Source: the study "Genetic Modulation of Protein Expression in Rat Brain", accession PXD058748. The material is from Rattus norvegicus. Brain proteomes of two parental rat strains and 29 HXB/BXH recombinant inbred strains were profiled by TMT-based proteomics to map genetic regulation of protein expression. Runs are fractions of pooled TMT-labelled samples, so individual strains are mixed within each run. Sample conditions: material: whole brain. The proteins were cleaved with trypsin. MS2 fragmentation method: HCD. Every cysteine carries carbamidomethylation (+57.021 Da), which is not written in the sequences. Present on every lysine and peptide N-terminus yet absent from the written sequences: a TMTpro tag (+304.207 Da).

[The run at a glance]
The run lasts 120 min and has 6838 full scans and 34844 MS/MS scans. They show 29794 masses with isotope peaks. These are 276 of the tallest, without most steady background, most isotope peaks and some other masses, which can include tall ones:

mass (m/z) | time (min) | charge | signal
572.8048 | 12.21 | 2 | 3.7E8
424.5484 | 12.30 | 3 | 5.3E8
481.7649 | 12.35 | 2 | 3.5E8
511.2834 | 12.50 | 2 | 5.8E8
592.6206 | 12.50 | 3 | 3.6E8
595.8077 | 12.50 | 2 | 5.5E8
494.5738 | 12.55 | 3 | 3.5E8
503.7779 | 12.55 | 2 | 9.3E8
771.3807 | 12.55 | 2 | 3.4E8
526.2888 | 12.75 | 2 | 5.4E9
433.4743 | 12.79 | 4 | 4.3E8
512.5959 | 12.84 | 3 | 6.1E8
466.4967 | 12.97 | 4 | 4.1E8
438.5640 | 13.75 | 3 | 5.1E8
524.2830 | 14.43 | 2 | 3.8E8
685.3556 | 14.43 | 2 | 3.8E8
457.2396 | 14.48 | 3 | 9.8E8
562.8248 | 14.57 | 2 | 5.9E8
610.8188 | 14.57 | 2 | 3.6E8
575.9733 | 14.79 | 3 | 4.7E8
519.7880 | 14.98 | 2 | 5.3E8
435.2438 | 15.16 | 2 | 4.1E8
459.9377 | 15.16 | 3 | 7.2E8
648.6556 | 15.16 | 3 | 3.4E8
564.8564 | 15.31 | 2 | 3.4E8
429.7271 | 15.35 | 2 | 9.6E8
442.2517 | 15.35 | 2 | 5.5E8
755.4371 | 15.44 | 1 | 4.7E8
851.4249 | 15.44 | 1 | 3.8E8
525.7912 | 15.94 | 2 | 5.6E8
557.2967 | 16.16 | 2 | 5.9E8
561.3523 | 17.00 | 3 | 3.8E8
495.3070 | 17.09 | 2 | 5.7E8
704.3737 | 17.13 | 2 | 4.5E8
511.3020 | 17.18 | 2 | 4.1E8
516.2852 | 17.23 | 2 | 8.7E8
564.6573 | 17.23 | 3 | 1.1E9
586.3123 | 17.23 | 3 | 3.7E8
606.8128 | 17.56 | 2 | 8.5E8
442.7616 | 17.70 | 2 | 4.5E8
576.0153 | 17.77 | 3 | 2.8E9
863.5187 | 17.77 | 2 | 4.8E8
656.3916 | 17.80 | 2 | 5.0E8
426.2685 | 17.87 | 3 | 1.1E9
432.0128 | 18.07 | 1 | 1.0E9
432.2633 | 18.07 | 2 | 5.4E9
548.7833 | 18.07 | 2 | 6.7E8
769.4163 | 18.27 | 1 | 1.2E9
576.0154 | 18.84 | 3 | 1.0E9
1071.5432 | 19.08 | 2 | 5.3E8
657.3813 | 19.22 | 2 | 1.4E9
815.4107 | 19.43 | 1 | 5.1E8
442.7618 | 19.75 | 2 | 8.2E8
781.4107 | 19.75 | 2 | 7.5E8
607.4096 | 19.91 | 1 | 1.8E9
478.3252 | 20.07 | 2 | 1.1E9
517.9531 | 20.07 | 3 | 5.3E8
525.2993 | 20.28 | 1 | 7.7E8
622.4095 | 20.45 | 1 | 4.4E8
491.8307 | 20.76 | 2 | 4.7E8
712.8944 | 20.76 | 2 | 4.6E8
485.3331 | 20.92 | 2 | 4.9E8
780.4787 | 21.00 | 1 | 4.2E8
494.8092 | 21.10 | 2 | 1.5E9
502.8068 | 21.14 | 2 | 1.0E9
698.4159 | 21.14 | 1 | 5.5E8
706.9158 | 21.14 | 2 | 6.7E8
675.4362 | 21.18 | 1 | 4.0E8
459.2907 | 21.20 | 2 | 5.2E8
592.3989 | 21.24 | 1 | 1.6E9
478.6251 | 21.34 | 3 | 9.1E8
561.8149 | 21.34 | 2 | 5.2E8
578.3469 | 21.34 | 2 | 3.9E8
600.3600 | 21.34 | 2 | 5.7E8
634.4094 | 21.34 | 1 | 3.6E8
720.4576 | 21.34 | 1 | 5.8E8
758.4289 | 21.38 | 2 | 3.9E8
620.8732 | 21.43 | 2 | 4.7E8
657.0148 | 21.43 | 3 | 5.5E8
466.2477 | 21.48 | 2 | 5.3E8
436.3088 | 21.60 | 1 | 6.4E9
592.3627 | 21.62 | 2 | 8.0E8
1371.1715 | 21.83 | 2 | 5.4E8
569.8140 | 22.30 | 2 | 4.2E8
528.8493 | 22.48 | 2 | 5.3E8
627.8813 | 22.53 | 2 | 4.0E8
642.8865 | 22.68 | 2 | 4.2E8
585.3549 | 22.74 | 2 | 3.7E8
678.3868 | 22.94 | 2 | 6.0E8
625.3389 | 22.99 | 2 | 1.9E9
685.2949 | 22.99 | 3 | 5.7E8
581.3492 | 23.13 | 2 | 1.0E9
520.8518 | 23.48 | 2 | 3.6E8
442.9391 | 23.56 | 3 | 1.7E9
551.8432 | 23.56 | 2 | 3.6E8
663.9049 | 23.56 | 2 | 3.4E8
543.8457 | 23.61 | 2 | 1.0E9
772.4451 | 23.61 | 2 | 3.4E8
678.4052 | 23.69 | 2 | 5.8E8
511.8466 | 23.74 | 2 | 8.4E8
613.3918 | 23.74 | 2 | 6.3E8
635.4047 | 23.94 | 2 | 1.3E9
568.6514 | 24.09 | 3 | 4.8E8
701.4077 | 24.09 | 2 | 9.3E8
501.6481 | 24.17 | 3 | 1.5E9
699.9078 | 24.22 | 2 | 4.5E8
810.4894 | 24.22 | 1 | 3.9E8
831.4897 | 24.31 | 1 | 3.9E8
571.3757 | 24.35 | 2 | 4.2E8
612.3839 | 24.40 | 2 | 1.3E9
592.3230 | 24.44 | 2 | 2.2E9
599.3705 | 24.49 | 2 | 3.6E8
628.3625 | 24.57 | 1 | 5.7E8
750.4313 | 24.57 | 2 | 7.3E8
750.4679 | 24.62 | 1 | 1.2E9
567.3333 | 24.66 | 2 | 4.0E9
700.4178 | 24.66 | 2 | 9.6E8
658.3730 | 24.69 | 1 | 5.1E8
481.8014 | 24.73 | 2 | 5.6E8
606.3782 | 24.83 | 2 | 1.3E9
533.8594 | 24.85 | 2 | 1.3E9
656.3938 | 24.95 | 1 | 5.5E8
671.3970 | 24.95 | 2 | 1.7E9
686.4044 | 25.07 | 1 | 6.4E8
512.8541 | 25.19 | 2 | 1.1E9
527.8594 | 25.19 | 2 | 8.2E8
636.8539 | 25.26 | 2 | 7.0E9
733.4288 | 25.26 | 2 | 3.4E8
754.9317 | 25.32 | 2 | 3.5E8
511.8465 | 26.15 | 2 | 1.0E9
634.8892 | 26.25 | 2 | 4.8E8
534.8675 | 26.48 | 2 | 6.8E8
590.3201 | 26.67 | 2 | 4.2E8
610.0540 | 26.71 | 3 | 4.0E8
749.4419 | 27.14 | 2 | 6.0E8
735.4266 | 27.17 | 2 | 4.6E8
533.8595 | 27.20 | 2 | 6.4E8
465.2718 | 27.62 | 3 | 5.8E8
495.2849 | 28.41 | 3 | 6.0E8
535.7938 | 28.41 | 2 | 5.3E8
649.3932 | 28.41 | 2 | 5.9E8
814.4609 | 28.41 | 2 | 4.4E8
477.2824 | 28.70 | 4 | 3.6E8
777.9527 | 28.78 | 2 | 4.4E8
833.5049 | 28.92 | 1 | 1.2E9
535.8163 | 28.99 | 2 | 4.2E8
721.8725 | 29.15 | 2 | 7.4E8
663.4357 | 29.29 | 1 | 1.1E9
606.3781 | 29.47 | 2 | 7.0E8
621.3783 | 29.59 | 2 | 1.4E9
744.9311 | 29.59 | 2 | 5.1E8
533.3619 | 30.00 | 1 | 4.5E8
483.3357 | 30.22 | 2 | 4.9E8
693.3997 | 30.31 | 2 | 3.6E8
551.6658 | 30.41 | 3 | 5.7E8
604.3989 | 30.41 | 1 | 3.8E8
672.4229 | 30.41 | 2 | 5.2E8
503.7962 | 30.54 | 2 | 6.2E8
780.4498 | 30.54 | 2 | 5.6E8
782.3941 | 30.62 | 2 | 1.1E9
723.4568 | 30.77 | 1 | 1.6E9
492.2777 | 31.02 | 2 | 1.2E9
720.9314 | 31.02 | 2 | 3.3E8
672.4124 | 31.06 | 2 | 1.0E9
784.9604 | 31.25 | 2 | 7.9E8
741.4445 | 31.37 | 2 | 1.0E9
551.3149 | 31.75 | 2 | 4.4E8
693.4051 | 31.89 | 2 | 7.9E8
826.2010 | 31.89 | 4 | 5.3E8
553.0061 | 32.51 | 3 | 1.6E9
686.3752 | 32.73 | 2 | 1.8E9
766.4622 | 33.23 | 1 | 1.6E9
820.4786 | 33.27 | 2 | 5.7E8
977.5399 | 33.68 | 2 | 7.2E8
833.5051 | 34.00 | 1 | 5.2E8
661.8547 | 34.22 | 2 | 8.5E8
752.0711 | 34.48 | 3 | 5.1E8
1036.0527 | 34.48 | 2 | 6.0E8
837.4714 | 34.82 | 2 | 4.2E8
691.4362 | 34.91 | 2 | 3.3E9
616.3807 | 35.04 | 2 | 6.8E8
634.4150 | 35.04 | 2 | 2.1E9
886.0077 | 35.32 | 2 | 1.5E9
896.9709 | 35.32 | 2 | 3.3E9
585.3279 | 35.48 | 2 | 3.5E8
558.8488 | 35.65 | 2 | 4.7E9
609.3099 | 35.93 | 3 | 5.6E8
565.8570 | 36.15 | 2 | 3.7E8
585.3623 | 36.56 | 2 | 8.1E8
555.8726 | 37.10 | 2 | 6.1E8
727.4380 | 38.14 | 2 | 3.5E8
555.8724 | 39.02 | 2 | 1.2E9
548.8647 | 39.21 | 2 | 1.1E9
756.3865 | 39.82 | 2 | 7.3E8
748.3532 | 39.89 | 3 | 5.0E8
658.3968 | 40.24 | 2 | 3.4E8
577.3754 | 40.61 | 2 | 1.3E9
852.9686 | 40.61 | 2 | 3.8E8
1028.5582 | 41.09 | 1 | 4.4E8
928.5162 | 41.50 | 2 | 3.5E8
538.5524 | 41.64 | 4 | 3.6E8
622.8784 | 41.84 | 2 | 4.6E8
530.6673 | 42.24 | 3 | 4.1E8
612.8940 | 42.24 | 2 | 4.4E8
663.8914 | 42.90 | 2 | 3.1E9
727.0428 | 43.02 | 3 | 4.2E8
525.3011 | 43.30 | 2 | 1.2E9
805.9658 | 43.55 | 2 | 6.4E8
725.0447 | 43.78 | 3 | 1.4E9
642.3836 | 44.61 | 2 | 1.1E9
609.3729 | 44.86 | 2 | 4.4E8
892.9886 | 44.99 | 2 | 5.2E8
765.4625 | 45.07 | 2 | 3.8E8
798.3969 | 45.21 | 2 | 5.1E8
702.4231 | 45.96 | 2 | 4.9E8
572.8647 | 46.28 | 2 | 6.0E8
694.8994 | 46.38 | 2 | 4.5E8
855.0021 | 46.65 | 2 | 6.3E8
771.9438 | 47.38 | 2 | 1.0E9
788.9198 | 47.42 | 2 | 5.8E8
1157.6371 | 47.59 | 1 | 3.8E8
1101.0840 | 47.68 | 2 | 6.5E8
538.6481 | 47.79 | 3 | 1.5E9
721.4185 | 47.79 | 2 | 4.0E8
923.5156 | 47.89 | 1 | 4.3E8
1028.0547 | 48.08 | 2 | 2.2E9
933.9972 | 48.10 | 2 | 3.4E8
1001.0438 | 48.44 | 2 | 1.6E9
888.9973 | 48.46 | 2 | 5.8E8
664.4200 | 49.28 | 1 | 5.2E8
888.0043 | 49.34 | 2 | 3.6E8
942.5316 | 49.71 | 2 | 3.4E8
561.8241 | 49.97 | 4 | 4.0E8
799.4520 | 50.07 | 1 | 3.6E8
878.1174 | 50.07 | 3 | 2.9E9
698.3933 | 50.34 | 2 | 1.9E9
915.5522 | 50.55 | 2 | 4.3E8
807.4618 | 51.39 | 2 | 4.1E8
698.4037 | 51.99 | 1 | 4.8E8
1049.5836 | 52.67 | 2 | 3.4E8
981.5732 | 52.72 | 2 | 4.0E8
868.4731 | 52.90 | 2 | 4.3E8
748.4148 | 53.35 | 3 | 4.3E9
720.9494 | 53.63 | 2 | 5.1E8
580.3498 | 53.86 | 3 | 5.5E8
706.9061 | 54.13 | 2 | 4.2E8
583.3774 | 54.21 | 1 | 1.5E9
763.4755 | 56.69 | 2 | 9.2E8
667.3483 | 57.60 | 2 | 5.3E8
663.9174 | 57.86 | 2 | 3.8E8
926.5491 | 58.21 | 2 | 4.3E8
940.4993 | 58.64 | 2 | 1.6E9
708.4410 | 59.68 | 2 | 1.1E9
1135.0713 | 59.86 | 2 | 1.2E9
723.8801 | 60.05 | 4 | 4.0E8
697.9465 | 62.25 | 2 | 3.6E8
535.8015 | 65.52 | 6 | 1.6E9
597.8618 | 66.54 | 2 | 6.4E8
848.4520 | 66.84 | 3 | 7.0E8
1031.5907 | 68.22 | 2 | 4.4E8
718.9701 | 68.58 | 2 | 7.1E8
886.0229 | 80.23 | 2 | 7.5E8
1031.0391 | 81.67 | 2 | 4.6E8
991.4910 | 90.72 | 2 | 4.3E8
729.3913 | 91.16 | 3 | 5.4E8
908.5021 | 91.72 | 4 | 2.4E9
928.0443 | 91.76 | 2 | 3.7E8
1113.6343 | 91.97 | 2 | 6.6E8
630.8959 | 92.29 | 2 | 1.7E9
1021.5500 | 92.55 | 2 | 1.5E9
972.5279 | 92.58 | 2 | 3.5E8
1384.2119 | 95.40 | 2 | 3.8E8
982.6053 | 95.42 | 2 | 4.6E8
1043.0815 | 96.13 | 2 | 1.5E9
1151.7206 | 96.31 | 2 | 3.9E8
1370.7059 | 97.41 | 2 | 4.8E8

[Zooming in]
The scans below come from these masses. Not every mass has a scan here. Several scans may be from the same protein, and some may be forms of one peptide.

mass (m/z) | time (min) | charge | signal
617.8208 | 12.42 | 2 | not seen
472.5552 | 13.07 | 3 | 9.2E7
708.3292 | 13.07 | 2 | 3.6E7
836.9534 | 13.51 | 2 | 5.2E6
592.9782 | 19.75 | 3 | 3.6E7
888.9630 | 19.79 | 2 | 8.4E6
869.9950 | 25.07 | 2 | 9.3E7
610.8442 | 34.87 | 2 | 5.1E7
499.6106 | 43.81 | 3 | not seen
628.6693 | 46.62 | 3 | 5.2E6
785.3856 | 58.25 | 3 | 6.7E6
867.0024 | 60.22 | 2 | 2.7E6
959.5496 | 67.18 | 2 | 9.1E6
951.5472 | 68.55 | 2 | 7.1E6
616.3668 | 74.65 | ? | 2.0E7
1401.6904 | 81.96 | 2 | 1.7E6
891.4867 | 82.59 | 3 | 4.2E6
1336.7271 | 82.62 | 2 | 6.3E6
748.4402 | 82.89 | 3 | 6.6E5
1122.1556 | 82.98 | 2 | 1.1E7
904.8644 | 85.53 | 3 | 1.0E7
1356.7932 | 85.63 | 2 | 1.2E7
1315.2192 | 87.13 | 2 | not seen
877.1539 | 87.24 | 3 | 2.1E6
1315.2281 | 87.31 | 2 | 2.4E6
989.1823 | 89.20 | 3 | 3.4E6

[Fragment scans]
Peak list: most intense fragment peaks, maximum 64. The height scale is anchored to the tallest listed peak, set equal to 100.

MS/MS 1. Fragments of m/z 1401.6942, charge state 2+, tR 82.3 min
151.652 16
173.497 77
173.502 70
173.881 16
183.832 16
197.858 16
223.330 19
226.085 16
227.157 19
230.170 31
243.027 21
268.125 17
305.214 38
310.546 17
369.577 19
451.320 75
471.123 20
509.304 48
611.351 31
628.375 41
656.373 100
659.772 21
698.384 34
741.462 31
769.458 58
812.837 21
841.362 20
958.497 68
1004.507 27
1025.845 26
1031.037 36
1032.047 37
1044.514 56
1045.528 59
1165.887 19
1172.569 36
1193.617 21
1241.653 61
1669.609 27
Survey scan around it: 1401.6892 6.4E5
Likeliest peptide: GFFICDQPYEPVSPYSCK 99%
Source protein: Bifunctional glutamate/proline--tRNA ligase (Eprs1, A0A8I6GJ92)
Annotated peaks: y1 (451.32); y2 (611.35); y3 (698.38); y5 (958.50); y6 (1045.53); y8 (1241.65); b2 (509.30); b3 (656.37); b4 (769.46); b6 (1044.51); b7 (1172.57); a3 (628.38); a4 (741.46); intact tag (305.21)

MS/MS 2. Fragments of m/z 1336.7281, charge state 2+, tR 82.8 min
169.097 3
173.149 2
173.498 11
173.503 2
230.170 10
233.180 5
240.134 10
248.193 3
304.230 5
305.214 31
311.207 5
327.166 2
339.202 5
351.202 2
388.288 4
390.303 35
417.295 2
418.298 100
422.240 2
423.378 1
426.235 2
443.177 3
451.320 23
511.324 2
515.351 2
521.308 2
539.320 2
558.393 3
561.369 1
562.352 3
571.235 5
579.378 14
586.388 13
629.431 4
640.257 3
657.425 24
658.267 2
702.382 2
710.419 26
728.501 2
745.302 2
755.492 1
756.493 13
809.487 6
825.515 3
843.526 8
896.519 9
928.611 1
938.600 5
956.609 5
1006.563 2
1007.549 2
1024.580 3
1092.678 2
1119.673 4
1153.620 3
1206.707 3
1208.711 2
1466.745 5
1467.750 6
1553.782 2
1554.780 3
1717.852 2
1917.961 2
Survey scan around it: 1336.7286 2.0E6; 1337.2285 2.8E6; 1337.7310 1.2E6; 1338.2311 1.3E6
Likeliest peptide: LPAAVSLYSPTDEQSVMQK 99%
Source protein: Protein piccolo (Pclo, Q9JKS6)
Annotated peaks: y1 (451.32); y2 (579.38); y3 (710.42); y4 (809.49); y5 (896.52); y6 (1024.58); y7 (1153.62); y10 (1466.75); y11 (1553.78); b1 (418.30); b2 (515.35); b3 (586.39); b4 (657.43); b5 (756.49); b6 (843.53); b7 (956.61); b8 (1119.67); b9 (1206.71); y2-H2O (561.37); y2-NH3 (562.35); y6-H2O (1006.56); y6-NH3 (1007.55); b6-H2O (825.52); b7-H2O (938.60); a1 (390.30); a3 (558.39); a4 (629.43); a5 (728.50); a7 (928.61); PA internal (169.10); PAA internal (240.13); PAAV internal (339.20); PAAVS internal (426.24); PTDE internal (443.18); PAAVSL internal (539.32); PTDEQ internal (571.24); PTDEQS internal (658.27); intact tag (305.21); y10 isotope (1467.75); y11 isotope (1554.78)

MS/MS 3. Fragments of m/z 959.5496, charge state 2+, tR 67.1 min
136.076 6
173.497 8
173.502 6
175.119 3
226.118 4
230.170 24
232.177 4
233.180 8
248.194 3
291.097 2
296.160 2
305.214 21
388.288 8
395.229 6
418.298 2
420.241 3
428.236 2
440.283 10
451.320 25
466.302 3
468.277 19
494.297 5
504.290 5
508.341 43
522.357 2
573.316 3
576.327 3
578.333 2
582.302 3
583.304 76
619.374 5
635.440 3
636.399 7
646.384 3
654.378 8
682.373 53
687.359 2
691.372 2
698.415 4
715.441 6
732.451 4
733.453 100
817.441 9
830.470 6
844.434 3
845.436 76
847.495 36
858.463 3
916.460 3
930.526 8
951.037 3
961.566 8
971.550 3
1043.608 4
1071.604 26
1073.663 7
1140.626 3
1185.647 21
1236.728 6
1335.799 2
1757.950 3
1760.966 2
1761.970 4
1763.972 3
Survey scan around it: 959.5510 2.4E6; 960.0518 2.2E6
Likeliest peptide: YDVYLINPQGK 99%
Source protein: Methyl-CpG-binding protein 2 (Mecp2, Q00566)
Annotated peaks: y1 (451.32); y2 (508.34); y3 (636.40); y4 (733.45); y5 (847.50); y7 (1073.66); y8 (1236.73); y9 (1335.80); b1 (468.28); b2 (583.30); b3 (682.37); b4 (845.44); b6 (1071.60); b7 (1185.65); y3-NH3 (619.37); y4-H2O (715.44); y5-NH3 (830.47); a1 (440.28); a3 (654.38); a4 (817.44); a6 (1043.61); precursor-NH3++ (951.04); PQ internal (226.12); immonium Y (136.08); intact tag (305.21)

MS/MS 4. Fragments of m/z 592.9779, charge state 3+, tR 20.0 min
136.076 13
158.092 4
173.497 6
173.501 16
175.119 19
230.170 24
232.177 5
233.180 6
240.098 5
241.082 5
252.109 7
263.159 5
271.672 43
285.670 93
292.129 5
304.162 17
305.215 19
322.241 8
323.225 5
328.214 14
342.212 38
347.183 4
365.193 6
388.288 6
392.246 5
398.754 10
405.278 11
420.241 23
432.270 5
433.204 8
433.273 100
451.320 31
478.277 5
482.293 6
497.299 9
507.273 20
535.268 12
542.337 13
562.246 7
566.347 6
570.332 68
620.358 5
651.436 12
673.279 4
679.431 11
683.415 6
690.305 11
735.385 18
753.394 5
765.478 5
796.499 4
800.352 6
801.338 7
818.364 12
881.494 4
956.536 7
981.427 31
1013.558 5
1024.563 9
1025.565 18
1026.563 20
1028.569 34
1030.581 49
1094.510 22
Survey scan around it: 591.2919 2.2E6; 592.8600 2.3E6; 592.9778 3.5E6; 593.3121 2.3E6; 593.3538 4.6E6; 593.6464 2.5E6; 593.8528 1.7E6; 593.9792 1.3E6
Likeliest peptide: QHLLYQQEEER 99%
Source protein: Protein piccolo (Pclo, Q9JKS6)
Annotated peaks: y1 (175.12); y2 (304.16); y3 (433.20); y4 (562.25); y5 (690.31); y6 (818.36); y7 (981.43); y8 (1094.51); b1 (433.27); b2 (570.33); b2++ (285.67); b3 (683.42); b3++ (342.21); b4 (796.50); b4++ (398.75); y1-NH3 (158.09); y5-NH3 (673.28); y6-H2O (800.35); y6-NH3 (801.34); a1 (405.28); a2 (542.34); YQ internal (292.13); immonium Y (136.08); intact tag (305.22)

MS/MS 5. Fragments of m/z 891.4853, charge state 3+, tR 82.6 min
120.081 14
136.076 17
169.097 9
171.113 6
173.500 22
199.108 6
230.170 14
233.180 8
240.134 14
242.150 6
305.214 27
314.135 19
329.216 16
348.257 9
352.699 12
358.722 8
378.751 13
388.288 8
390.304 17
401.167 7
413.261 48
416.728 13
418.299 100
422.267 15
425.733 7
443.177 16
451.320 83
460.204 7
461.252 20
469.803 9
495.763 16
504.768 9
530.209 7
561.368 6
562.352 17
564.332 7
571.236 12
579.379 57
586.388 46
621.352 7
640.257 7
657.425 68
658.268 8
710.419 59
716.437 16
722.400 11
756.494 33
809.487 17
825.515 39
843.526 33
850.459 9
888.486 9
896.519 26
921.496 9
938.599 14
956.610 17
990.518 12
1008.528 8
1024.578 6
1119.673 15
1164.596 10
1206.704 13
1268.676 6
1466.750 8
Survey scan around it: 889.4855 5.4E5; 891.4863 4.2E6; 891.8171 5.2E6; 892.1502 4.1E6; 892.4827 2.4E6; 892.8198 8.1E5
The same neutral mass as scan 2, at another charge and at about the same time. Shared peaks include scan 2's b9, y1, y2, y3, y4, y5, y6 and y10.
Likeliest peptide: LPAAVSLYSPTDEQSVMQK 99%
Source protein: Protein piccolo (Pclo, Q9JKS6)
Annotated peaks: y1 (451.32); y2 (579.38); y3 (710.42); y4 (809.49); y5 (896.52); y6 (1024.58); y10 (1466.75); b1 (418.30); b3 (586.39); b4 (657.43); b5 (756.49); b6 (843.53); b7 (956.61); b8 (1119.67); b9 (1206.70); y2-H2O (561.37); y2-NH3 (562.35); b6-H2O (825.52); b7-H2O (938.60); a1 (390.30); PA internal (169.10); AV internal (171.11); PT internal (199.11); PAA internal (240.13); AAV internal (242.15); PTD internal (314.14); SPTD internal (401.17); PTDE internal (443.18); PTDEQ internal (571.24); PTDEQS internal (658.27); immonium Y (136.08); intact tag (305.21)
Probably co-isolated: GTTGTQASFLQLFEGDHQK [z=3] - b3 (564.33); b4 (621.35); y3 (716.44); b5 (722.40); b6 (850.46); y5 (888.49); b7 (921.50); b8 (1008.53); y7 (1164.60); b10 (1268.68)

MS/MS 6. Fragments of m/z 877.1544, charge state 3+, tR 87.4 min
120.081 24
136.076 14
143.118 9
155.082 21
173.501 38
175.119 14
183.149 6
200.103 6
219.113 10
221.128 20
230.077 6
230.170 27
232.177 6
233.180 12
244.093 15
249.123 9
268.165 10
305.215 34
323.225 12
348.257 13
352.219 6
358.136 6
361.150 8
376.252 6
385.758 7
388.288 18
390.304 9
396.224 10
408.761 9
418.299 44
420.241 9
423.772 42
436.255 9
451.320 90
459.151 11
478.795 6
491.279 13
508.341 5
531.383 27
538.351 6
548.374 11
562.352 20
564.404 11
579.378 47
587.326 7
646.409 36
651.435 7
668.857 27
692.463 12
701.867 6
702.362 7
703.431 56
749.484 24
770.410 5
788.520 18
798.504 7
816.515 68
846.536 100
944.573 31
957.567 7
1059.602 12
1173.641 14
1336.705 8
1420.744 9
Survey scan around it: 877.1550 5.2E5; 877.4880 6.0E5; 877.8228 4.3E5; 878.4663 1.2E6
Likeliest peptide: LLDGIQDNYTFAQPGIQK 99%
Source protein: TBC domain-containing protein (Tbc1d22b, A6JJV3)
Annotated peaks: y1 (451.32); y2 (579.38); y3 (692.46); y4 (749.48); y5 (846.54); y5++ (423.77); b1 (418.30); b2 (531.38); b3 (646.41); b4 (703.43); b5 (816.52); b6 (944.57); b7 (1059.60); b8 (1173.64); b9 (1336.71); y2-NH3 (562.35); y6-NH3 (957.57); b5-H2O (798.50); a1 (390.30); a5 (788.52); PG internal (155.08); AQ internal (200.10); FA internal (219.11); TF-CO internal (221.13); DN internal (230.08); QD internal (244.09); TF internal (249.12); PGI internal (268.17); QDN internal (358.14); QPGI internal (396.22); immonium F (120.08); immonium Y (136.08); intact tag (305.22)

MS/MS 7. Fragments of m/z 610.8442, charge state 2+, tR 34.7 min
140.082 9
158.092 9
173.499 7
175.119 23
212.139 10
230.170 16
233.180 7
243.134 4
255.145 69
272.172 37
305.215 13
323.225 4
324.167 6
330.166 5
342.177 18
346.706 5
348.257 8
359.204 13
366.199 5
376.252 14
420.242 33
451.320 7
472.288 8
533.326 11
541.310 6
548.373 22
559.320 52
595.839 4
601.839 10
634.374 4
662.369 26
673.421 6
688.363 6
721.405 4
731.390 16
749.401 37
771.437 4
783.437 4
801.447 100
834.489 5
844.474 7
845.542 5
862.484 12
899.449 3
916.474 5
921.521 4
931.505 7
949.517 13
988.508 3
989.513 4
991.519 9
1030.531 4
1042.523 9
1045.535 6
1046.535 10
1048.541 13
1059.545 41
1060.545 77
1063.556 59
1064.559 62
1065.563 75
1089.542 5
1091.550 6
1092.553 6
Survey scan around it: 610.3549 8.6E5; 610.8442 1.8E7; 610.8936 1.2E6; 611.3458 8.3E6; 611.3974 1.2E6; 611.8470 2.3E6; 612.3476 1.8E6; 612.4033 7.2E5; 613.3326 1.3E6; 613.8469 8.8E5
Likeliest peptide: DLESLSPR 99%
Source protein: Protein FAM131B (Fam131b, Q568Z1)
Annotated peaks: y1 (175.12); y2 (272.17); y3 (359.20); y4 (472.29); y5 (559.32); y6 (688.36); y7 (801.45); b1 (420.24); b2 (533.33); b3 (662.37); b4 (749.40); b5 (862.48); b6 (949.52); y1-NH3 (158.09); y2-NH3 (255.15); y3-NH3 (342.18); y5-H2O (541.31); y7-H2O (783.44); b4-H2O (731.39); b5-H2O (844.47); b6-H2O (931.51); a3 (634.37); a4 (721.41); a5 (834.49); a6 (921.52); precursor-H2O++ (601.84); LE internal (243.13); LES internal (330.17); intact tag (305.22)

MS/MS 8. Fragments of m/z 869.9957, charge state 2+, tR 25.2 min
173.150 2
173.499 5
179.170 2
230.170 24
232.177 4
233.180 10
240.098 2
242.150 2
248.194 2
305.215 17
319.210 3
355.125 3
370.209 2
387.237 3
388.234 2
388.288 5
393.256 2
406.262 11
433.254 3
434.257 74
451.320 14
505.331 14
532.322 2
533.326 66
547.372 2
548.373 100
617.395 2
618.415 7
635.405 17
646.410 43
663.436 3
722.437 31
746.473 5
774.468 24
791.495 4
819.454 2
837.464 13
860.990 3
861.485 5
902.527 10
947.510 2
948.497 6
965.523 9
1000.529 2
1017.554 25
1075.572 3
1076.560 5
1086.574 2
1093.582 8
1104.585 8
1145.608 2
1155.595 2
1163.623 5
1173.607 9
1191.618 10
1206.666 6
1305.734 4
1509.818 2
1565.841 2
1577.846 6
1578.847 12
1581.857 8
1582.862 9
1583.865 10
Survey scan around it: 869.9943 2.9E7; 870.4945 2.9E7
Likeliest peptide: EVIQQDSSPK 99%
Source protein: Protein piccolo (Pclo, Q9JKS6)
Annotated peaks: y1 (451.32); y2 (548.37); y3 (635.41); y4 (722.44); y5 (837.46); y6 (965.52); y7 (1093.58); y8 (1206.67); y9 (1305.73); b1 (434.26); b2 (533.33); b3 (646.41); b4 (774.47); b5 (902.53); b6 (1017.55); b7 (1104.59); b8 (1191.62); y3-H2O (617.40); y5-H2O (819.45); y6-H2O (947.51); y6-NH3 (948.50); y7-H2O (1075.57); y7-NH3 (1076.56); b6-NH3 (1000.53); b7-H2O (1086.57); b8-H2O (1173.61); a1 (406.26); a2 (505.33); a3 (618.42); a4 (746.47); a8 (1163.62); precursor-H2O++ (860.99); precursor-NH3++ (861.49); IQ internal (242.15); IQQ internal (370.21); intact tag (305.22)

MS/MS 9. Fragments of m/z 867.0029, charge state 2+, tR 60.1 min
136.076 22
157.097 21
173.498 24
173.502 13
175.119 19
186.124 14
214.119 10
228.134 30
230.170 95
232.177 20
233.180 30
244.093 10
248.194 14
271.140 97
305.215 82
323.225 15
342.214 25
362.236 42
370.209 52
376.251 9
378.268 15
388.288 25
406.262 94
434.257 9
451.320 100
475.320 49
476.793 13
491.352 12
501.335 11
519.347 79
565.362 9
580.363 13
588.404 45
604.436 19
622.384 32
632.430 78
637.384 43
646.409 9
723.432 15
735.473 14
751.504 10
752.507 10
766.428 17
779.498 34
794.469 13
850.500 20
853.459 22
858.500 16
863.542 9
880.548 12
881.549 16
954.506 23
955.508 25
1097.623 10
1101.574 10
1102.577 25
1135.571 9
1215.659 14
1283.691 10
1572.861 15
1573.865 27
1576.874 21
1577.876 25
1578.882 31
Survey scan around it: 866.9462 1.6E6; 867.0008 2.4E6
Likeliest peptide: TLLFTSEGEK 99%
Source protein: Carbonic anhydrase 5B, mitochondrial (Ca5b, Q66HG6)
Annotated peaks: y1 (451.32); y2 (580.36); y3 (637.38); y4 (766.43); y5 (853.46); y6 (954.51); y7 (1101.57); b1 (406.26); b2 (519.35); b3 (632.43); b4 (779.50); b5 (880.55); b2-H2O (501.34); a1 (378.27); a2 (491.35); a3 (604.44); a4 (751.50); intact tag (305.22); y6 isotope (955.51)

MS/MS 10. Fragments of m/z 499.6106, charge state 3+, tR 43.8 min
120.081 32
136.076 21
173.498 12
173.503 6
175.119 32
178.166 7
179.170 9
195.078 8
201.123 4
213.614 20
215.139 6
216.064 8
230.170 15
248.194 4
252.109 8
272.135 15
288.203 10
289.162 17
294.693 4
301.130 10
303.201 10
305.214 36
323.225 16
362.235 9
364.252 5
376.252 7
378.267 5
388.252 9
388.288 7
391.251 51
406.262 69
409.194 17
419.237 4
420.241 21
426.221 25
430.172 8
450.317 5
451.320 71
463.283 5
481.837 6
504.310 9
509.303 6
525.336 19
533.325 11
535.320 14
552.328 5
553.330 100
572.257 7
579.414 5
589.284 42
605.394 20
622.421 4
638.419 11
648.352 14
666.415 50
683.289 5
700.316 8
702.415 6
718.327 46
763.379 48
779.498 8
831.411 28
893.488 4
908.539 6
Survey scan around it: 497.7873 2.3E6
Likeliest peptide: TFLLEYHNR 99%
Source protein: Sorting nexin (Snx6, F7FPM8)
Annotated peaks: y1 (175.12); y2 (289.16); y3 (426.22); y3++ (213.61); y4 (589.28); y5 (718.33); y6 (831.41); b1 (406.26); b2 (553.33); b3 (666.42); b4 (779.50); b5 (908.54); y2-NH3 (272.14); y3-NH3 (409.19); y4-NH3 (572.26); y5-H2O (700.32); b2-H2O (535.32); a1 (378.27); a2 (525.34); a3 (638.42); HN internal (252.11); YH internal (301.13); EYH internal (430.17); immonium F (120.08); immonium Y (136.08); intact tag (305.21)

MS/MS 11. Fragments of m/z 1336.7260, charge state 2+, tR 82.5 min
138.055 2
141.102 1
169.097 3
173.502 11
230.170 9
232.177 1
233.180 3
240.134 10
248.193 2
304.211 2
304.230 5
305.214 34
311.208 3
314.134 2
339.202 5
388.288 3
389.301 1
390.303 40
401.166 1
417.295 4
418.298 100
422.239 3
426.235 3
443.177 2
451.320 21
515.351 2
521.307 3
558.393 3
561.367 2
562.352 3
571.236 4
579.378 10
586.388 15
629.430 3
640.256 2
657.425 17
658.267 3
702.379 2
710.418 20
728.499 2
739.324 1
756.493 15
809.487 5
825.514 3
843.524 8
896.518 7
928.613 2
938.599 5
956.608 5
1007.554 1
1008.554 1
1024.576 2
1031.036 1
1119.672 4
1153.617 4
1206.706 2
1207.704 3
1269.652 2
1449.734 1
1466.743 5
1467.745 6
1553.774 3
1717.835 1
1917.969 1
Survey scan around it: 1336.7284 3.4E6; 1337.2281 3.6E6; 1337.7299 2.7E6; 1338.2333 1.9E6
The same neutral mass as scan 5, in a different charge state and at about the same time. Shared peaks include that scan's b9, y1, y2, y3, y4, y5, y6 and y10.
Likeliest peptide: LPAAVSLYSPTDEQSVMQK 99%
Source protein: Protein piccolo (Pclo, Q9JKS6)
Annotated peaks: y1 (451.32); y2 (579.38); y3 (710.42); y4 (809.49); y5 (896.52); y6 (1024.58); y7 (1153.62); y10 (1466.74); y11 (1553.77); b1 (418.30); b2 (515.35); b3 (586.39); b4 (657.43); b5 (756.49); b6 (843.52); b7 (956.61); b8 (1119.67); b9 (1206.71); y2-H2O (561.37); y2-NH3 (562.35); y6-NH3 (1007.55); b6-H2O (825.51); b7-H2O (938.60); a1 (390.30); a3 (558.39); a4 (629.43); a5 (728.50); a7 (928.61); PA-CO internal (141.10); PA internal (169.10); PAA internal (240.13); PTD internal (314.13); PAAV internal (339.20); SPTD internal (401.17); PAAVS internal (426.24); PTDE internal (443.18); PTDEQ internal (571.24); PTDEQS internal (658.27); intact tag (305.21); y6-NH3 isotope (1008.55); b9 isotope (1207.70); y10 isotope (1467.75)

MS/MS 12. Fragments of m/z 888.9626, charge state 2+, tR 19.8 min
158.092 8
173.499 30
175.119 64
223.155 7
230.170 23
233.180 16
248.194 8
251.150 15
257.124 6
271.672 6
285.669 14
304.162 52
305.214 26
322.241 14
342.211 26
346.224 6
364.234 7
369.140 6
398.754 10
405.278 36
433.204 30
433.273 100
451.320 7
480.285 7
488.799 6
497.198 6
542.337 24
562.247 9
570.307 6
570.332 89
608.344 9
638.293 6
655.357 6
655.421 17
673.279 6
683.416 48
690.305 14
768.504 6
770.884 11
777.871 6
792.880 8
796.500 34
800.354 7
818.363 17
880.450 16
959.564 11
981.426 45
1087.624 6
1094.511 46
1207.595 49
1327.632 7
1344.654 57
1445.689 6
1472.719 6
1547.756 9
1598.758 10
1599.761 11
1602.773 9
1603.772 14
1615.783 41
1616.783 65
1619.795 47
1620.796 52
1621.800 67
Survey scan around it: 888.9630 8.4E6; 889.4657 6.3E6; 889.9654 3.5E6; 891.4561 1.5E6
Same neutral mass as scan 4, in a different charge state and at about the same time. Shared peaks include that scan's y1, y2, y3, y4, y5, y6, y7 and y8.
Likeliest peptide: QHLLYQQEEER 99%
Source protein: Protein piccolo (Pclo, Q9JKS6)
Annotated peaks: y1 (175.12); y2 (304.16); y3 (433.20); y4 (562.25); y5 (690.31); y6 (818.36); y7 (981.43); y8 (1094.51); y9 (1207.60); y10 (1344.65); b1 (433.27); b2 (570.33); b3 (683.42); b4 (796.50); b5 (959.56); b5++ (480.29); b6 (1087.62); b7++ (608.34); y1-NH3 (158.09); y5-NH3 (673.28); y6-H2O (800.35); y10-NH3 (1327.63); a1 (405.28); a2 (542.34); a3 (655.42); a4 (768.50); precursor-NH3++ (880.45); HL-CO internal (223.16); HL internal (251.15); QQ internal (257.12); HLL internal (364.23); intact tag (305.21)

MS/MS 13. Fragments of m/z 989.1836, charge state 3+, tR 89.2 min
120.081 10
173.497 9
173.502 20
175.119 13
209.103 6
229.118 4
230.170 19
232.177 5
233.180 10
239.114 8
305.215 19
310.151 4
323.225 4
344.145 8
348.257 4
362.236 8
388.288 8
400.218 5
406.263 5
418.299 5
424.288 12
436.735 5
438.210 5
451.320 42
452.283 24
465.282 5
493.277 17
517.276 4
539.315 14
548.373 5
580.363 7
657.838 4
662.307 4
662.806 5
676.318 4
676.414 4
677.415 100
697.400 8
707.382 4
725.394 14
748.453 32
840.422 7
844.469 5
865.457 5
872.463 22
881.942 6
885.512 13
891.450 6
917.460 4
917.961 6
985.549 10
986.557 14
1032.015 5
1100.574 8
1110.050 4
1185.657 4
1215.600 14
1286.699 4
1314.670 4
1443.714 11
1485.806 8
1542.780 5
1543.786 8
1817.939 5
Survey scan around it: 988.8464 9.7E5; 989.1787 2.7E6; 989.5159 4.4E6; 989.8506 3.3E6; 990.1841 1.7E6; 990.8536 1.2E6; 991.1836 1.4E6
Likeliest peptide: FSWFIDDVEVHTAQTHAPEK 99%
Source protein: LOC367586 protein (LOC367586, Q5M7V3)
Annotated peaks: y1 (451.32); y2 (580.36); y3 (677.42); y4 (748.45); y5 (885.51); y6 (986.56); y8 (1185.66); y9 (1286.70); b1 (452.28); b2 (539.32); b3 (725.39); b4 (872.46); b5 (985.55); b6 (1100.57); b7 (1215.60); b8 (1314.67); b9 (1443.71); b10 (1542.78); b11++ (840.42); b3-H2O (707.38); b12-H2O++ (881.94); b13-H2O++ (917.46); b15-H2O++ (1032.02); a1 (424.29); a3 (697.40); a4 (844.47); HA internal (209.10); ID internal (229.12); HT internal (239.11); HTA internal (310.15); IDD internal (344.15); HTAQ internal (438.21); immonium F (120.08); intact tag (305.22); b13-H2O++ isotope (917.96); b10 isotope (1543.79)

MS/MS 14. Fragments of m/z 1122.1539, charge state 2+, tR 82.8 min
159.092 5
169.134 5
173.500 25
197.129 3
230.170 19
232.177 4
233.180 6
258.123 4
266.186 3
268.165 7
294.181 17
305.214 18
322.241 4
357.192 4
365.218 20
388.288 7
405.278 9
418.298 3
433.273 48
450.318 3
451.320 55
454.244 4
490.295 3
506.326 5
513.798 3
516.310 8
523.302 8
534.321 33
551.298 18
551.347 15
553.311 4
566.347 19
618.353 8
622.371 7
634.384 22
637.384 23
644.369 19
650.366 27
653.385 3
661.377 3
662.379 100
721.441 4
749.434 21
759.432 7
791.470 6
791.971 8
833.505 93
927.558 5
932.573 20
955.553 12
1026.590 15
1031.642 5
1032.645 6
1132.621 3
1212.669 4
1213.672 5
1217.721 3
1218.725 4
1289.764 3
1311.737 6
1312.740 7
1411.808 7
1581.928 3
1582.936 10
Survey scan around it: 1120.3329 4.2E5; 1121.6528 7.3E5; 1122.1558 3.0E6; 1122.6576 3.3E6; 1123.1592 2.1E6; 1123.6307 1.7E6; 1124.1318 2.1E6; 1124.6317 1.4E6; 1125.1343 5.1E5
Likeliest peptide: QTQPPVAWVVPVADK 99%
Source protein: Epidermal growth factor receptor substrate 15-like 1 (Eps15l1, A0A8I6A726)
Annotated peaks: y1 (451.32); y2 (566.35); y3 (637.38); y5 (833.51); y6 (932.57); y7 (1031.64); y8 (1217.72); y12 (1581.93); y12++ (791.47); b1 (433.27); b2 (534.32); b3 (662.38); b4 (759.43); b6 (955.55); b7 (1026.59); b8 (1212.67); b9 (1311.74); b2-H2O (516.31); b3-H2O (644.37); a1 (405.28); a2 (506.33); a3 (634.38); a6 (927.56); PV-CO internal (169.13); PV internal (197.13); AW internal (258.12); PVA internal (268.17); PPV internal (294.18); VAW internal (357.19); PPVA internal (365.22); PVAW internal (454.24); PPVAW internal (551.30); PVAWV internal (553.31); PPVAWV internal (650.37); immonium W (159.09); intact tag (305.21); y12++ isotope (791.97); y7 isotope (1032.65); b8 isotope (1213.67); y8 isotope (1218.73); b9 isotope (1312.74)

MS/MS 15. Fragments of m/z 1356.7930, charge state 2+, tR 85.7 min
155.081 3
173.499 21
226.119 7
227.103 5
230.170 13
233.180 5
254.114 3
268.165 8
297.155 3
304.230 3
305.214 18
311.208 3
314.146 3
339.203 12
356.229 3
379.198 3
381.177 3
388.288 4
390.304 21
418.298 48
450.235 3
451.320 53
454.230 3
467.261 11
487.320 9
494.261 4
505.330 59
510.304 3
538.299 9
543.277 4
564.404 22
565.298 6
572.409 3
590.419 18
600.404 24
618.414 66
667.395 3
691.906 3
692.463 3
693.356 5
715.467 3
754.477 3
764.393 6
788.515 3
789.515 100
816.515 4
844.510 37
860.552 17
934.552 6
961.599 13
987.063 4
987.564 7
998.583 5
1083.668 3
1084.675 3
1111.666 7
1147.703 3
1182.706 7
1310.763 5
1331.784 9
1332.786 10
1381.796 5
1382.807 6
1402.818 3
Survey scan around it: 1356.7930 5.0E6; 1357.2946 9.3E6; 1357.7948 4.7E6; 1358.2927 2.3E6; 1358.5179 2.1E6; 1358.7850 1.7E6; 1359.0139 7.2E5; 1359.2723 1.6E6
Likeliest peptide: ISLPEPGLAQAPSSVTAPQIK 99%
Source protein: Protein piccolo (Pclo, Q9JKS6)
Annotated peaks: y1 (451.32); y2 (564.40); y3 (692.46); y4 (789.52); y5 (860.55); y6 (961.60); y8 (1147.70); y10 (1331.78); y11 (1402.82); b1 (418.30); b2 (505.33); b3 (618.41); b4 (715.47); b5 (844.51); b7 (998.58); b8 (1111.67); b9 (1182.71); b10 (1310.76); b11 (1381.80); b2-H2O (487.32); b3-H2O (600.40); a1 (390.30); a3 (590.42); a5 (816.52); a8 (1083.67); PG internal (155.08); PQ internal (226.12); PE internal (227.10); PGL internal (268.17); QAP internal (297.16); PQI internal (339.20); PEPG internal (381.18); PGLAQ internal (467.26); PEPGL internal (494.26); PGLAQA internal (538.30); PSSVTA internal (543.28); PEPGLA internal (565.30); intact tag (305.21); a8 isotope (1084.68); y10 isotope (1332.79); b11 isotope (1382.81)

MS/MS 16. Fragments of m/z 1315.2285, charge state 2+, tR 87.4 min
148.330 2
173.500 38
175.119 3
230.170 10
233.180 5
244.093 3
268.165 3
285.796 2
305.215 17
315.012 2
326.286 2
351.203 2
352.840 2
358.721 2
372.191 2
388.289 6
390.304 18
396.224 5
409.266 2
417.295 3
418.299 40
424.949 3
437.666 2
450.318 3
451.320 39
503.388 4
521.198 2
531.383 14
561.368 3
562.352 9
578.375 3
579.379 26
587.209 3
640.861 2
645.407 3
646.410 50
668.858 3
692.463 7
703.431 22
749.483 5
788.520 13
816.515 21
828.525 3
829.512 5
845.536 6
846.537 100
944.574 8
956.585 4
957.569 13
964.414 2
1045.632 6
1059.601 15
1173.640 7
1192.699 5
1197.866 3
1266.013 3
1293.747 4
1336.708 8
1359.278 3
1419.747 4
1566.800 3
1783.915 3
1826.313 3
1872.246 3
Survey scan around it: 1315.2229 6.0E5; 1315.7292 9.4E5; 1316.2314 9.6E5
Same neutral mass as scan 6, at another charge and at about the same time. Shared peaks include that scan's b7, b8, b9, y1, y2, y3, y4 and y5.
Likeliest peptide: LLDGIQDNYTFAQPGIQK 99%
Source protein: TBC domain-containing protein (Tbc1d22b, A6JJV3)
Annotated peaks: y1 (451.32); y2 (579.38); y3 (692.46); y4 (749.48); y5 (846.54); y7 (1045.63); y8 (1192.70); y9 (1293.75); b1 (418.30); b2 (531.38); b3 (646.41); b4 (703.43); b5 (816.52); b6 (944.57); b7 (1059.60); b8 (1173.64); b9 (1336.71); b13 (1783.92); y2-H2O (561.37); y2-NH3 (562.35); y5-NH3 (829.51); y6-NH3 (957.57); b10-H2O (1419.75); b11-H2O (1566.80); a1 (390.30); a2 (503.39); a5 (788.52); QD internal (244.09); PGI internal (268.17); QPGI internal (396.22); QDNY internal (521.20); intact tag (305.22)

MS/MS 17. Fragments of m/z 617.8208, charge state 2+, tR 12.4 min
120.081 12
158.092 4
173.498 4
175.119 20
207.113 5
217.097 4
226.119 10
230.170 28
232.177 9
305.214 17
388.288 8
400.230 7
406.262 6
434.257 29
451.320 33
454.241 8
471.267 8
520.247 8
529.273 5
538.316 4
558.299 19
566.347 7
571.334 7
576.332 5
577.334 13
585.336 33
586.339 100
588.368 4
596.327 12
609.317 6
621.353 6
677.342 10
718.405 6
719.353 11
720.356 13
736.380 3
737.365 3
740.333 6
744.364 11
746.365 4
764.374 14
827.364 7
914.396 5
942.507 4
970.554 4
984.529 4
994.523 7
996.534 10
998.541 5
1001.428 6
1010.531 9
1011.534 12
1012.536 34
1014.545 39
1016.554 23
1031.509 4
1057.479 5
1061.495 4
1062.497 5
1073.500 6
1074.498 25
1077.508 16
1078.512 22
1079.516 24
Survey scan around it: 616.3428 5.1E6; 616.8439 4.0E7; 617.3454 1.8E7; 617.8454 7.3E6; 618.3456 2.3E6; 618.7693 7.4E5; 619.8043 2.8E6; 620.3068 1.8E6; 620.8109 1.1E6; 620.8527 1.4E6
Likeliest peptide: GEGESPQAR 90%
Source protein: Vinculin (Vcl, P85972)
Annotated peaks: y1 (175.12); y4 (471.27); y5 (558.30); y7 (744.36); b4 (677.34); b5 (764.37); y1-NH3 (158.09); y4-NH3 (454.24); b5-H2O (746.37); a5 (736.38); intact tag (305.21)

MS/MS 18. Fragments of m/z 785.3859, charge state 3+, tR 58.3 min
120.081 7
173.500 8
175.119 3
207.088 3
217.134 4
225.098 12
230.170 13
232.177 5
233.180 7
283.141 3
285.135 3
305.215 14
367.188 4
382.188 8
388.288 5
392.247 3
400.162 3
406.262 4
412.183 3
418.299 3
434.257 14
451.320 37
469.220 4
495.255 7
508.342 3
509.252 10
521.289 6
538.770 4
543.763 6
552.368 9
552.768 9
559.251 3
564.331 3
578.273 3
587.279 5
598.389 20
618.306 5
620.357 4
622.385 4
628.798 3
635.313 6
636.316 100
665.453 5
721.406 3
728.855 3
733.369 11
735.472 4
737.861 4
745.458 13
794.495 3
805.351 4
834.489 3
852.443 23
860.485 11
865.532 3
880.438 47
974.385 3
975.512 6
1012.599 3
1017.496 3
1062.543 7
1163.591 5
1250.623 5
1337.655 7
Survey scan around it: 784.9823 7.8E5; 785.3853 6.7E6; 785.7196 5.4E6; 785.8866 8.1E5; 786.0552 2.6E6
Likeliest peptide: ESDPFHSSTSDDFFK 99%
Source protein: Epidermal growth factor receptor substrate 15-like 1 (Eps15l1, A0A8I6A726)
Annotated peaks: y1 (451.32); y2 (598.39); y3 (745.46); y4 (860.49); y5 (975.51); y6 (1062.54); y7 (1163.59); y8 (1250.62); y9 (1337.66); y10++ (737.86); b1 (434.26); b2 (521.29); b3 (636.32); b4 (733.37); b5 (880.44); b6 (1017.50); b6++ (509.25); b7++ (552.77); b12++ (805.35); y10-H2O++ (728.86); b3-H2O (618.31); b7-H2O++ (543.76); b8-H2O++ (587.28); a1 (406.26); a5 (852.44); HS-H2O internal (207.09); HS internal (225.10); FH internal (285.14); PFH internal (382.19); PFHS internal (469.22); immonium F (120.08); intact tag (305.22)

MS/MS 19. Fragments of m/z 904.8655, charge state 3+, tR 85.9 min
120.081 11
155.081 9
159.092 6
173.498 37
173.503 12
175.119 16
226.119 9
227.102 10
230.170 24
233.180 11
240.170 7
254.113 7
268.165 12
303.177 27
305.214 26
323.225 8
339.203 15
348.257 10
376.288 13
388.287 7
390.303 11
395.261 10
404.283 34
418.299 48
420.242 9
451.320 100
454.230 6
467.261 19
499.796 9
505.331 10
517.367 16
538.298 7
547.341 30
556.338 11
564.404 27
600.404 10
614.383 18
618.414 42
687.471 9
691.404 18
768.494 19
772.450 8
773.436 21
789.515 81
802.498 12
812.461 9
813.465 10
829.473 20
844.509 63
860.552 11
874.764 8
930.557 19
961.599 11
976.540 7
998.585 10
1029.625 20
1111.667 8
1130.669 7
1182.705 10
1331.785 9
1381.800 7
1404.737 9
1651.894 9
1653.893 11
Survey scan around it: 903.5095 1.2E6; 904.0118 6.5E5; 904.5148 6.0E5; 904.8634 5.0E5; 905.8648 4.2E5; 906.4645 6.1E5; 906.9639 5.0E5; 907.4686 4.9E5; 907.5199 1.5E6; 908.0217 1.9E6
Same neutral mass as scan 15, at another charge and at about the same time. The peaks in common include that scan's b9, b11, y1, y2, y4, y5, y6 and y10.
Likeliest peptide: ISLPEPGLAQAPSSVTAPQIK 99%
Source protein: Protein piccolo (Pclo, Q9JKS6)
Annotated peaks: y1 (451.32); y2 (564.40); y4 (789.52); y4++ (395.26); y5 (860.55); y6 (961.60); y10 (1331.79); b1 (418.30); b2 (505.33); b3 (618.41); b5 (844.51); b7 (998.59); b8 (1111.67); b9 (1182.71); b11 (1381.80); y8-NH3 (1130.67); b3-H2O (600.40); a1 (390.30); PG internal (155.08); PQ internal (226.12); PE internal (227.10); PGL internal (268.17); PQI internal (339.20); PGLAQ internal (467.26); PGLAQA internal (538.30); intact tag (305.21)

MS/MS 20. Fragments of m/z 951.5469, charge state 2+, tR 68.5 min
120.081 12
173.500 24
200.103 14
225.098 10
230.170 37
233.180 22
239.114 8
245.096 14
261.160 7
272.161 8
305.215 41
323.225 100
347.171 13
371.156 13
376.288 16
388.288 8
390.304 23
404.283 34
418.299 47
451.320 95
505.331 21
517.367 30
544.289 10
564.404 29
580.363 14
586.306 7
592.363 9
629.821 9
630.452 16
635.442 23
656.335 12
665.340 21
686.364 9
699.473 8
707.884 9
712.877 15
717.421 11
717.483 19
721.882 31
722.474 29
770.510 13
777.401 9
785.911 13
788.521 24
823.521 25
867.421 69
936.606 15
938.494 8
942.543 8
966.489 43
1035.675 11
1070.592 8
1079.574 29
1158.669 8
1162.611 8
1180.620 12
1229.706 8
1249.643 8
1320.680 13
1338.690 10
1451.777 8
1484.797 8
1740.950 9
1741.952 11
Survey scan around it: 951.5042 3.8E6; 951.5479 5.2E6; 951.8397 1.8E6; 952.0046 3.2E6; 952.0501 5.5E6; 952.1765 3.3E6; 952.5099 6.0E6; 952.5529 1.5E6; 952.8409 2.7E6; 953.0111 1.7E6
Likeliest peptide: LSSCDVLTSAIK 99%
Source protein: Bifunctional glutamate/proline--tRNA ligase (Eprs1, A0A8I6GJ92)
Annotated peaks: y1 (451.32); y2 (564.40); y3 (635.44); y4 (722.47); y5 (823.52); y6 (936.61); y7 (1035.68); y11 (1484.80); b1 (418.30); b2 (505.33); b3 (592.36); b5 (867.42); b6 (966.49); b7 (1079.57); b8 (1180.62); b10 (1338.69); b11 (1451.78); b8-H2O (1162.61); b9-H2O (1249.64); b10-H2O (1320.68); a1 (390.30); a6 (938.49); precursor-H2O++ (942.54); SAI internal (272.16); intact tag (305.22)

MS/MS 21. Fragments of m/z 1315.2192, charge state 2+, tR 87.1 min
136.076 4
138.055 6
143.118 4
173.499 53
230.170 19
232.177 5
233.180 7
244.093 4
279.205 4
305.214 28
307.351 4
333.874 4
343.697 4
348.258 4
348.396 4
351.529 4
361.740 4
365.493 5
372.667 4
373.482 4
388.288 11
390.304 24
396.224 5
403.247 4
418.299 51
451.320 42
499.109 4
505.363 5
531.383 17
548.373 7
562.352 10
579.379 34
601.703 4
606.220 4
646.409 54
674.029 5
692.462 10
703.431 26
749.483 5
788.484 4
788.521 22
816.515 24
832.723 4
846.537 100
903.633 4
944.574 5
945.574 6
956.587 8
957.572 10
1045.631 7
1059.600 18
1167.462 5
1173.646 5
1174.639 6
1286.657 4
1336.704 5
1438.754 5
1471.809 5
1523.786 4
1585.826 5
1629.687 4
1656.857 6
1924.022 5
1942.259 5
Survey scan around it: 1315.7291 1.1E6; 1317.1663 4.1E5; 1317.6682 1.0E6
Same neutral mass as scan 6, in a different charge state and at about the same time. Shared peaks include that scan's b7, b8, b9, y1, y2, y3, y4 and y5.
Likeliest peptide: LLDGIQDNYTFAQPGIQK 90%
Source protein: TBC domain-containing protein (Tbc1d22b, A6JJV3)
Annotated peaks: y1 (451.32); y2 (579.38); y3 (692.46); y4 (749.48); y5 (846.54); y7 (1045.63); b1 (418.30); b2 (531.38); b3 (646.41); b4 (703.43); b5 (816.52); b6 (944.57); b7 (1059.60); b8 (1173.65); b9 (1336.70); y2-NH3 (562.35); y6-NH3 (957.57); a1 (390.30); a5 (788.52); QD internal (244.09); QPGI internal (396.22); immonium Y (136.08); intact tag (305.21); b6 isotope (945.57); b8 isotope (1174.64)

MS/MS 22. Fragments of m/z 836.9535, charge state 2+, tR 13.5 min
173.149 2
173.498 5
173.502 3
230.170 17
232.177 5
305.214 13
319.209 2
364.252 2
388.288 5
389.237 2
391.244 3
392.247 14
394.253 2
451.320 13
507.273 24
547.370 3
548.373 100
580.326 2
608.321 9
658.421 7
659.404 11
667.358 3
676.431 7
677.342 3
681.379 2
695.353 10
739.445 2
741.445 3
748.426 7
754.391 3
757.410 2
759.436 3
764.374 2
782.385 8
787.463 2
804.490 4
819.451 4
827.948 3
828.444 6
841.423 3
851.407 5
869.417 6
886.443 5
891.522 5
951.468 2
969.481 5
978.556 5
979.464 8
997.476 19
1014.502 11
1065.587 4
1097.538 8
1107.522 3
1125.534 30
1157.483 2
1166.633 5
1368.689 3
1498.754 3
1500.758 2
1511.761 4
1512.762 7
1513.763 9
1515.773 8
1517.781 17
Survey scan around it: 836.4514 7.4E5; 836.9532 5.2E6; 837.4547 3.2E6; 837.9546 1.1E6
Likeliest peptide: SDTSSSQQPK 99%
Source protein: Protein piccolo (Pclo, Q9JKS6)
Annotated peaks: y1 (451.32); y2 (548.37); y3 (676.43); y4 (804.49); y5 (891.52); y6 (978.56); y7 (1065.59); y8 (1166.63); b1 (392.25); b2 (507.27); b3 (608.32); b4 (695.35); b5 (782.39); b6 (869.42); b7 (997.48); b8 (1125.53); y3-H2O (658.42); y3-NH3 (659.40); y4-NH3 (787.46); b4-H2O (677.34); b5-H2O (764.37); b6-H2O (851.41); b7-H2O (979.46); b8-H2O (1107.52); a1 (364.25); a3 (580.33); a4 (667.36); a5 (754.39); a6 (841.42); a7 (969.48); a8 (1097.54); precursor-H2O++ (827.95); precursor-NH3++ (828.44); intact tag (305.21)

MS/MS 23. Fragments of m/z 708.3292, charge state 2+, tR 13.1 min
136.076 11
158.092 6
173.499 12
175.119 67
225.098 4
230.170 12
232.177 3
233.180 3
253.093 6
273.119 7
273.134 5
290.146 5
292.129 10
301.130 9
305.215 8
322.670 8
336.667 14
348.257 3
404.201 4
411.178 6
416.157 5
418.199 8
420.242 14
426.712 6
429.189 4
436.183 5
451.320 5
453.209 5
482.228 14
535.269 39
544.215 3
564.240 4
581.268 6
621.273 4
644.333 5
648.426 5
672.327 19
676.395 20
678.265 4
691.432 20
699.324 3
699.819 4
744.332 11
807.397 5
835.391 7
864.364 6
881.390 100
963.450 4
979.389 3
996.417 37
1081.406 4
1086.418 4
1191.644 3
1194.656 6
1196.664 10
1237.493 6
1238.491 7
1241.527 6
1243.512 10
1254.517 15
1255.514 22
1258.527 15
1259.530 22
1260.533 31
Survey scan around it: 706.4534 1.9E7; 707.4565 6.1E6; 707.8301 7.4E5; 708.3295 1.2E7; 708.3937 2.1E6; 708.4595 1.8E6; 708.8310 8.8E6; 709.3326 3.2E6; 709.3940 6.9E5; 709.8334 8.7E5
Likeliest peptide: DDHYQYDR 99%
Source protein: Protein piccolo (Pclo, Q9JKS6)
Annotated peaks: y1 (175.12); y2 (290.15); y3 (453.21); y4 (581.27); y5 (744.33); y6 (881.39); y7 (996.42); b1 (420.24); b2 (535.27); b3 (672.33); b4 (835.39); b4++ (418.20); b5 (963.45); b5++ (482.23); b7++ (621.27); y1-NH3 (158.09); y2-NH3 (273.12); y3-NH3 (436.18); y4-NH3 (564.24); y6-NH3 (864.36); y7-NH3 (979.39); a3 (644.33); a4 (807.40); precursor-H2O++ (699.32); precursor-NH3++ (699.82); DH-CO internal (225.10); DH internal (253.09); HY-CO internal (273.13); YQ internal (292.13); HY internal (301.13); DHY internal (416.16); HYQ internal (429.19); DHYQ internal (544.22); immonium Y (136.08); intact tag (305.22)

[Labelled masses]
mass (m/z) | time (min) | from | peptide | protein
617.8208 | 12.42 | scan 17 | GEGESPQAR | Vcl
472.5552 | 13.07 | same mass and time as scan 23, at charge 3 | DDHYQYDR | Pclo
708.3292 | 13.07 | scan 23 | DDHYQYDR | Pclo
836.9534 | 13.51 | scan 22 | SDTSSSQQPK | Pclo
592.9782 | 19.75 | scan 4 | QHLLYQQEEER | Pclo
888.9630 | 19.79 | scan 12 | QHLLYQQEEER | Pclo
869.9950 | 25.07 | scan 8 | EVIQQDSSPK | Pclo
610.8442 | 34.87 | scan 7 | DLESLSPR | Fam131b
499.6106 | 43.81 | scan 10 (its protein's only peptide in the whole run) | TFLLEYHNR | Snx6 (rests on one peptide)
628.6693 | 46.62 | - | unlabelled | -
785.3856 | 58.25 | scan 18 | ESDPFHSSTSDDFFK | Eps15l1
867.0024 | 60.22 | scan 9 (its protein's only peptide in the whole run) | TLLFTSEGEK | Ca5b (rests on one peptide)
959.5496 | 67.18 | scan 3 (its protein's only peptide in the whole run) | YDVYLINPQGK | Mecp2 (rests on one peptide)
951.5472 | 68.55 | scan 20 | LSSCDVLTSAIK | Eprs1
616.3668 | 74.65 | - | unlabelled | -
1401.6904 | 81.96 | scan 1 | GFFICDQPYEPVSPYSCK | Eprs1
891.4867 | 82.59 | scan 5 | LPAAVSLYSPTDEQSVMQK | Pclo
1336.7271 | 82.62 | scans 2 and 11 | LPAAVSLYSPTDEQSVMQK | Pclo
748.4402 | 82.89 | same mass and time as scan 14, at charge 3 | QTQPPVAWVVPVADK | Eps15l1
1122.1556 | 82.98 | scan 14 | QTQPPVAWVVPVADK | Eps15l1
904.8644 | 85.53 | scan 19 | ISLPEPGLAQAPSSVTAPQIK | Pclo
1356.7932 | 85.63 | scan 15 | ISLPEPGLAQAPSSVTAPQIK | Pclo
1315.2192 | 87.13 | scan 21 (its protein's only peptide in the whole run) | LLDGIQDNYTFAQPGIQK | Tbc1d22b (rests on one peptide)
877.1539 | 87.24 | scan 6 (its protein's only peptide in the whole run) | LLDGIQDNYTFAQPGIQK | Tbc1d22b (rests on one peptide)
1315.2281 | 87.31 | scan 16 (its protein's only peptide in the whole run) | LLDGIQDNYTFAQPGIQK | Tbc1d22b (rests on one peptide)
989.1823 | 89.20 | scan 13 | FSWFIDDVEVHTAQTHAPEK | LOC367586 protein (Q5M7V3)

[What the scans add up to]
- Scans 1 and 20: 2 peptides of Bifunctional glutamate/proline--tRNA ligase (Eprs1, A0A8I6GJ92). These scans cover residues 89-100 and 683-700 of its 1519 residues.
- Scans 2, 4, 5, 8, 11, 12, 15, 19, 22 and 23: 6 peptides of Protein piccolo (Pclo, Q9JKS6). These scans cover residues 224-233, 1294-1303, 1833-1851, 2279-2299, 2916-2923 and 3210-3220 of its 5085 residues.
- Scans 14 and 18: 2 peptides of Epidermal growth factor receptor substrate 15-like 1 (Eps15l1, A0A8I6A726). These scans cover residues 262-276 and 665-679 of its 925 residues.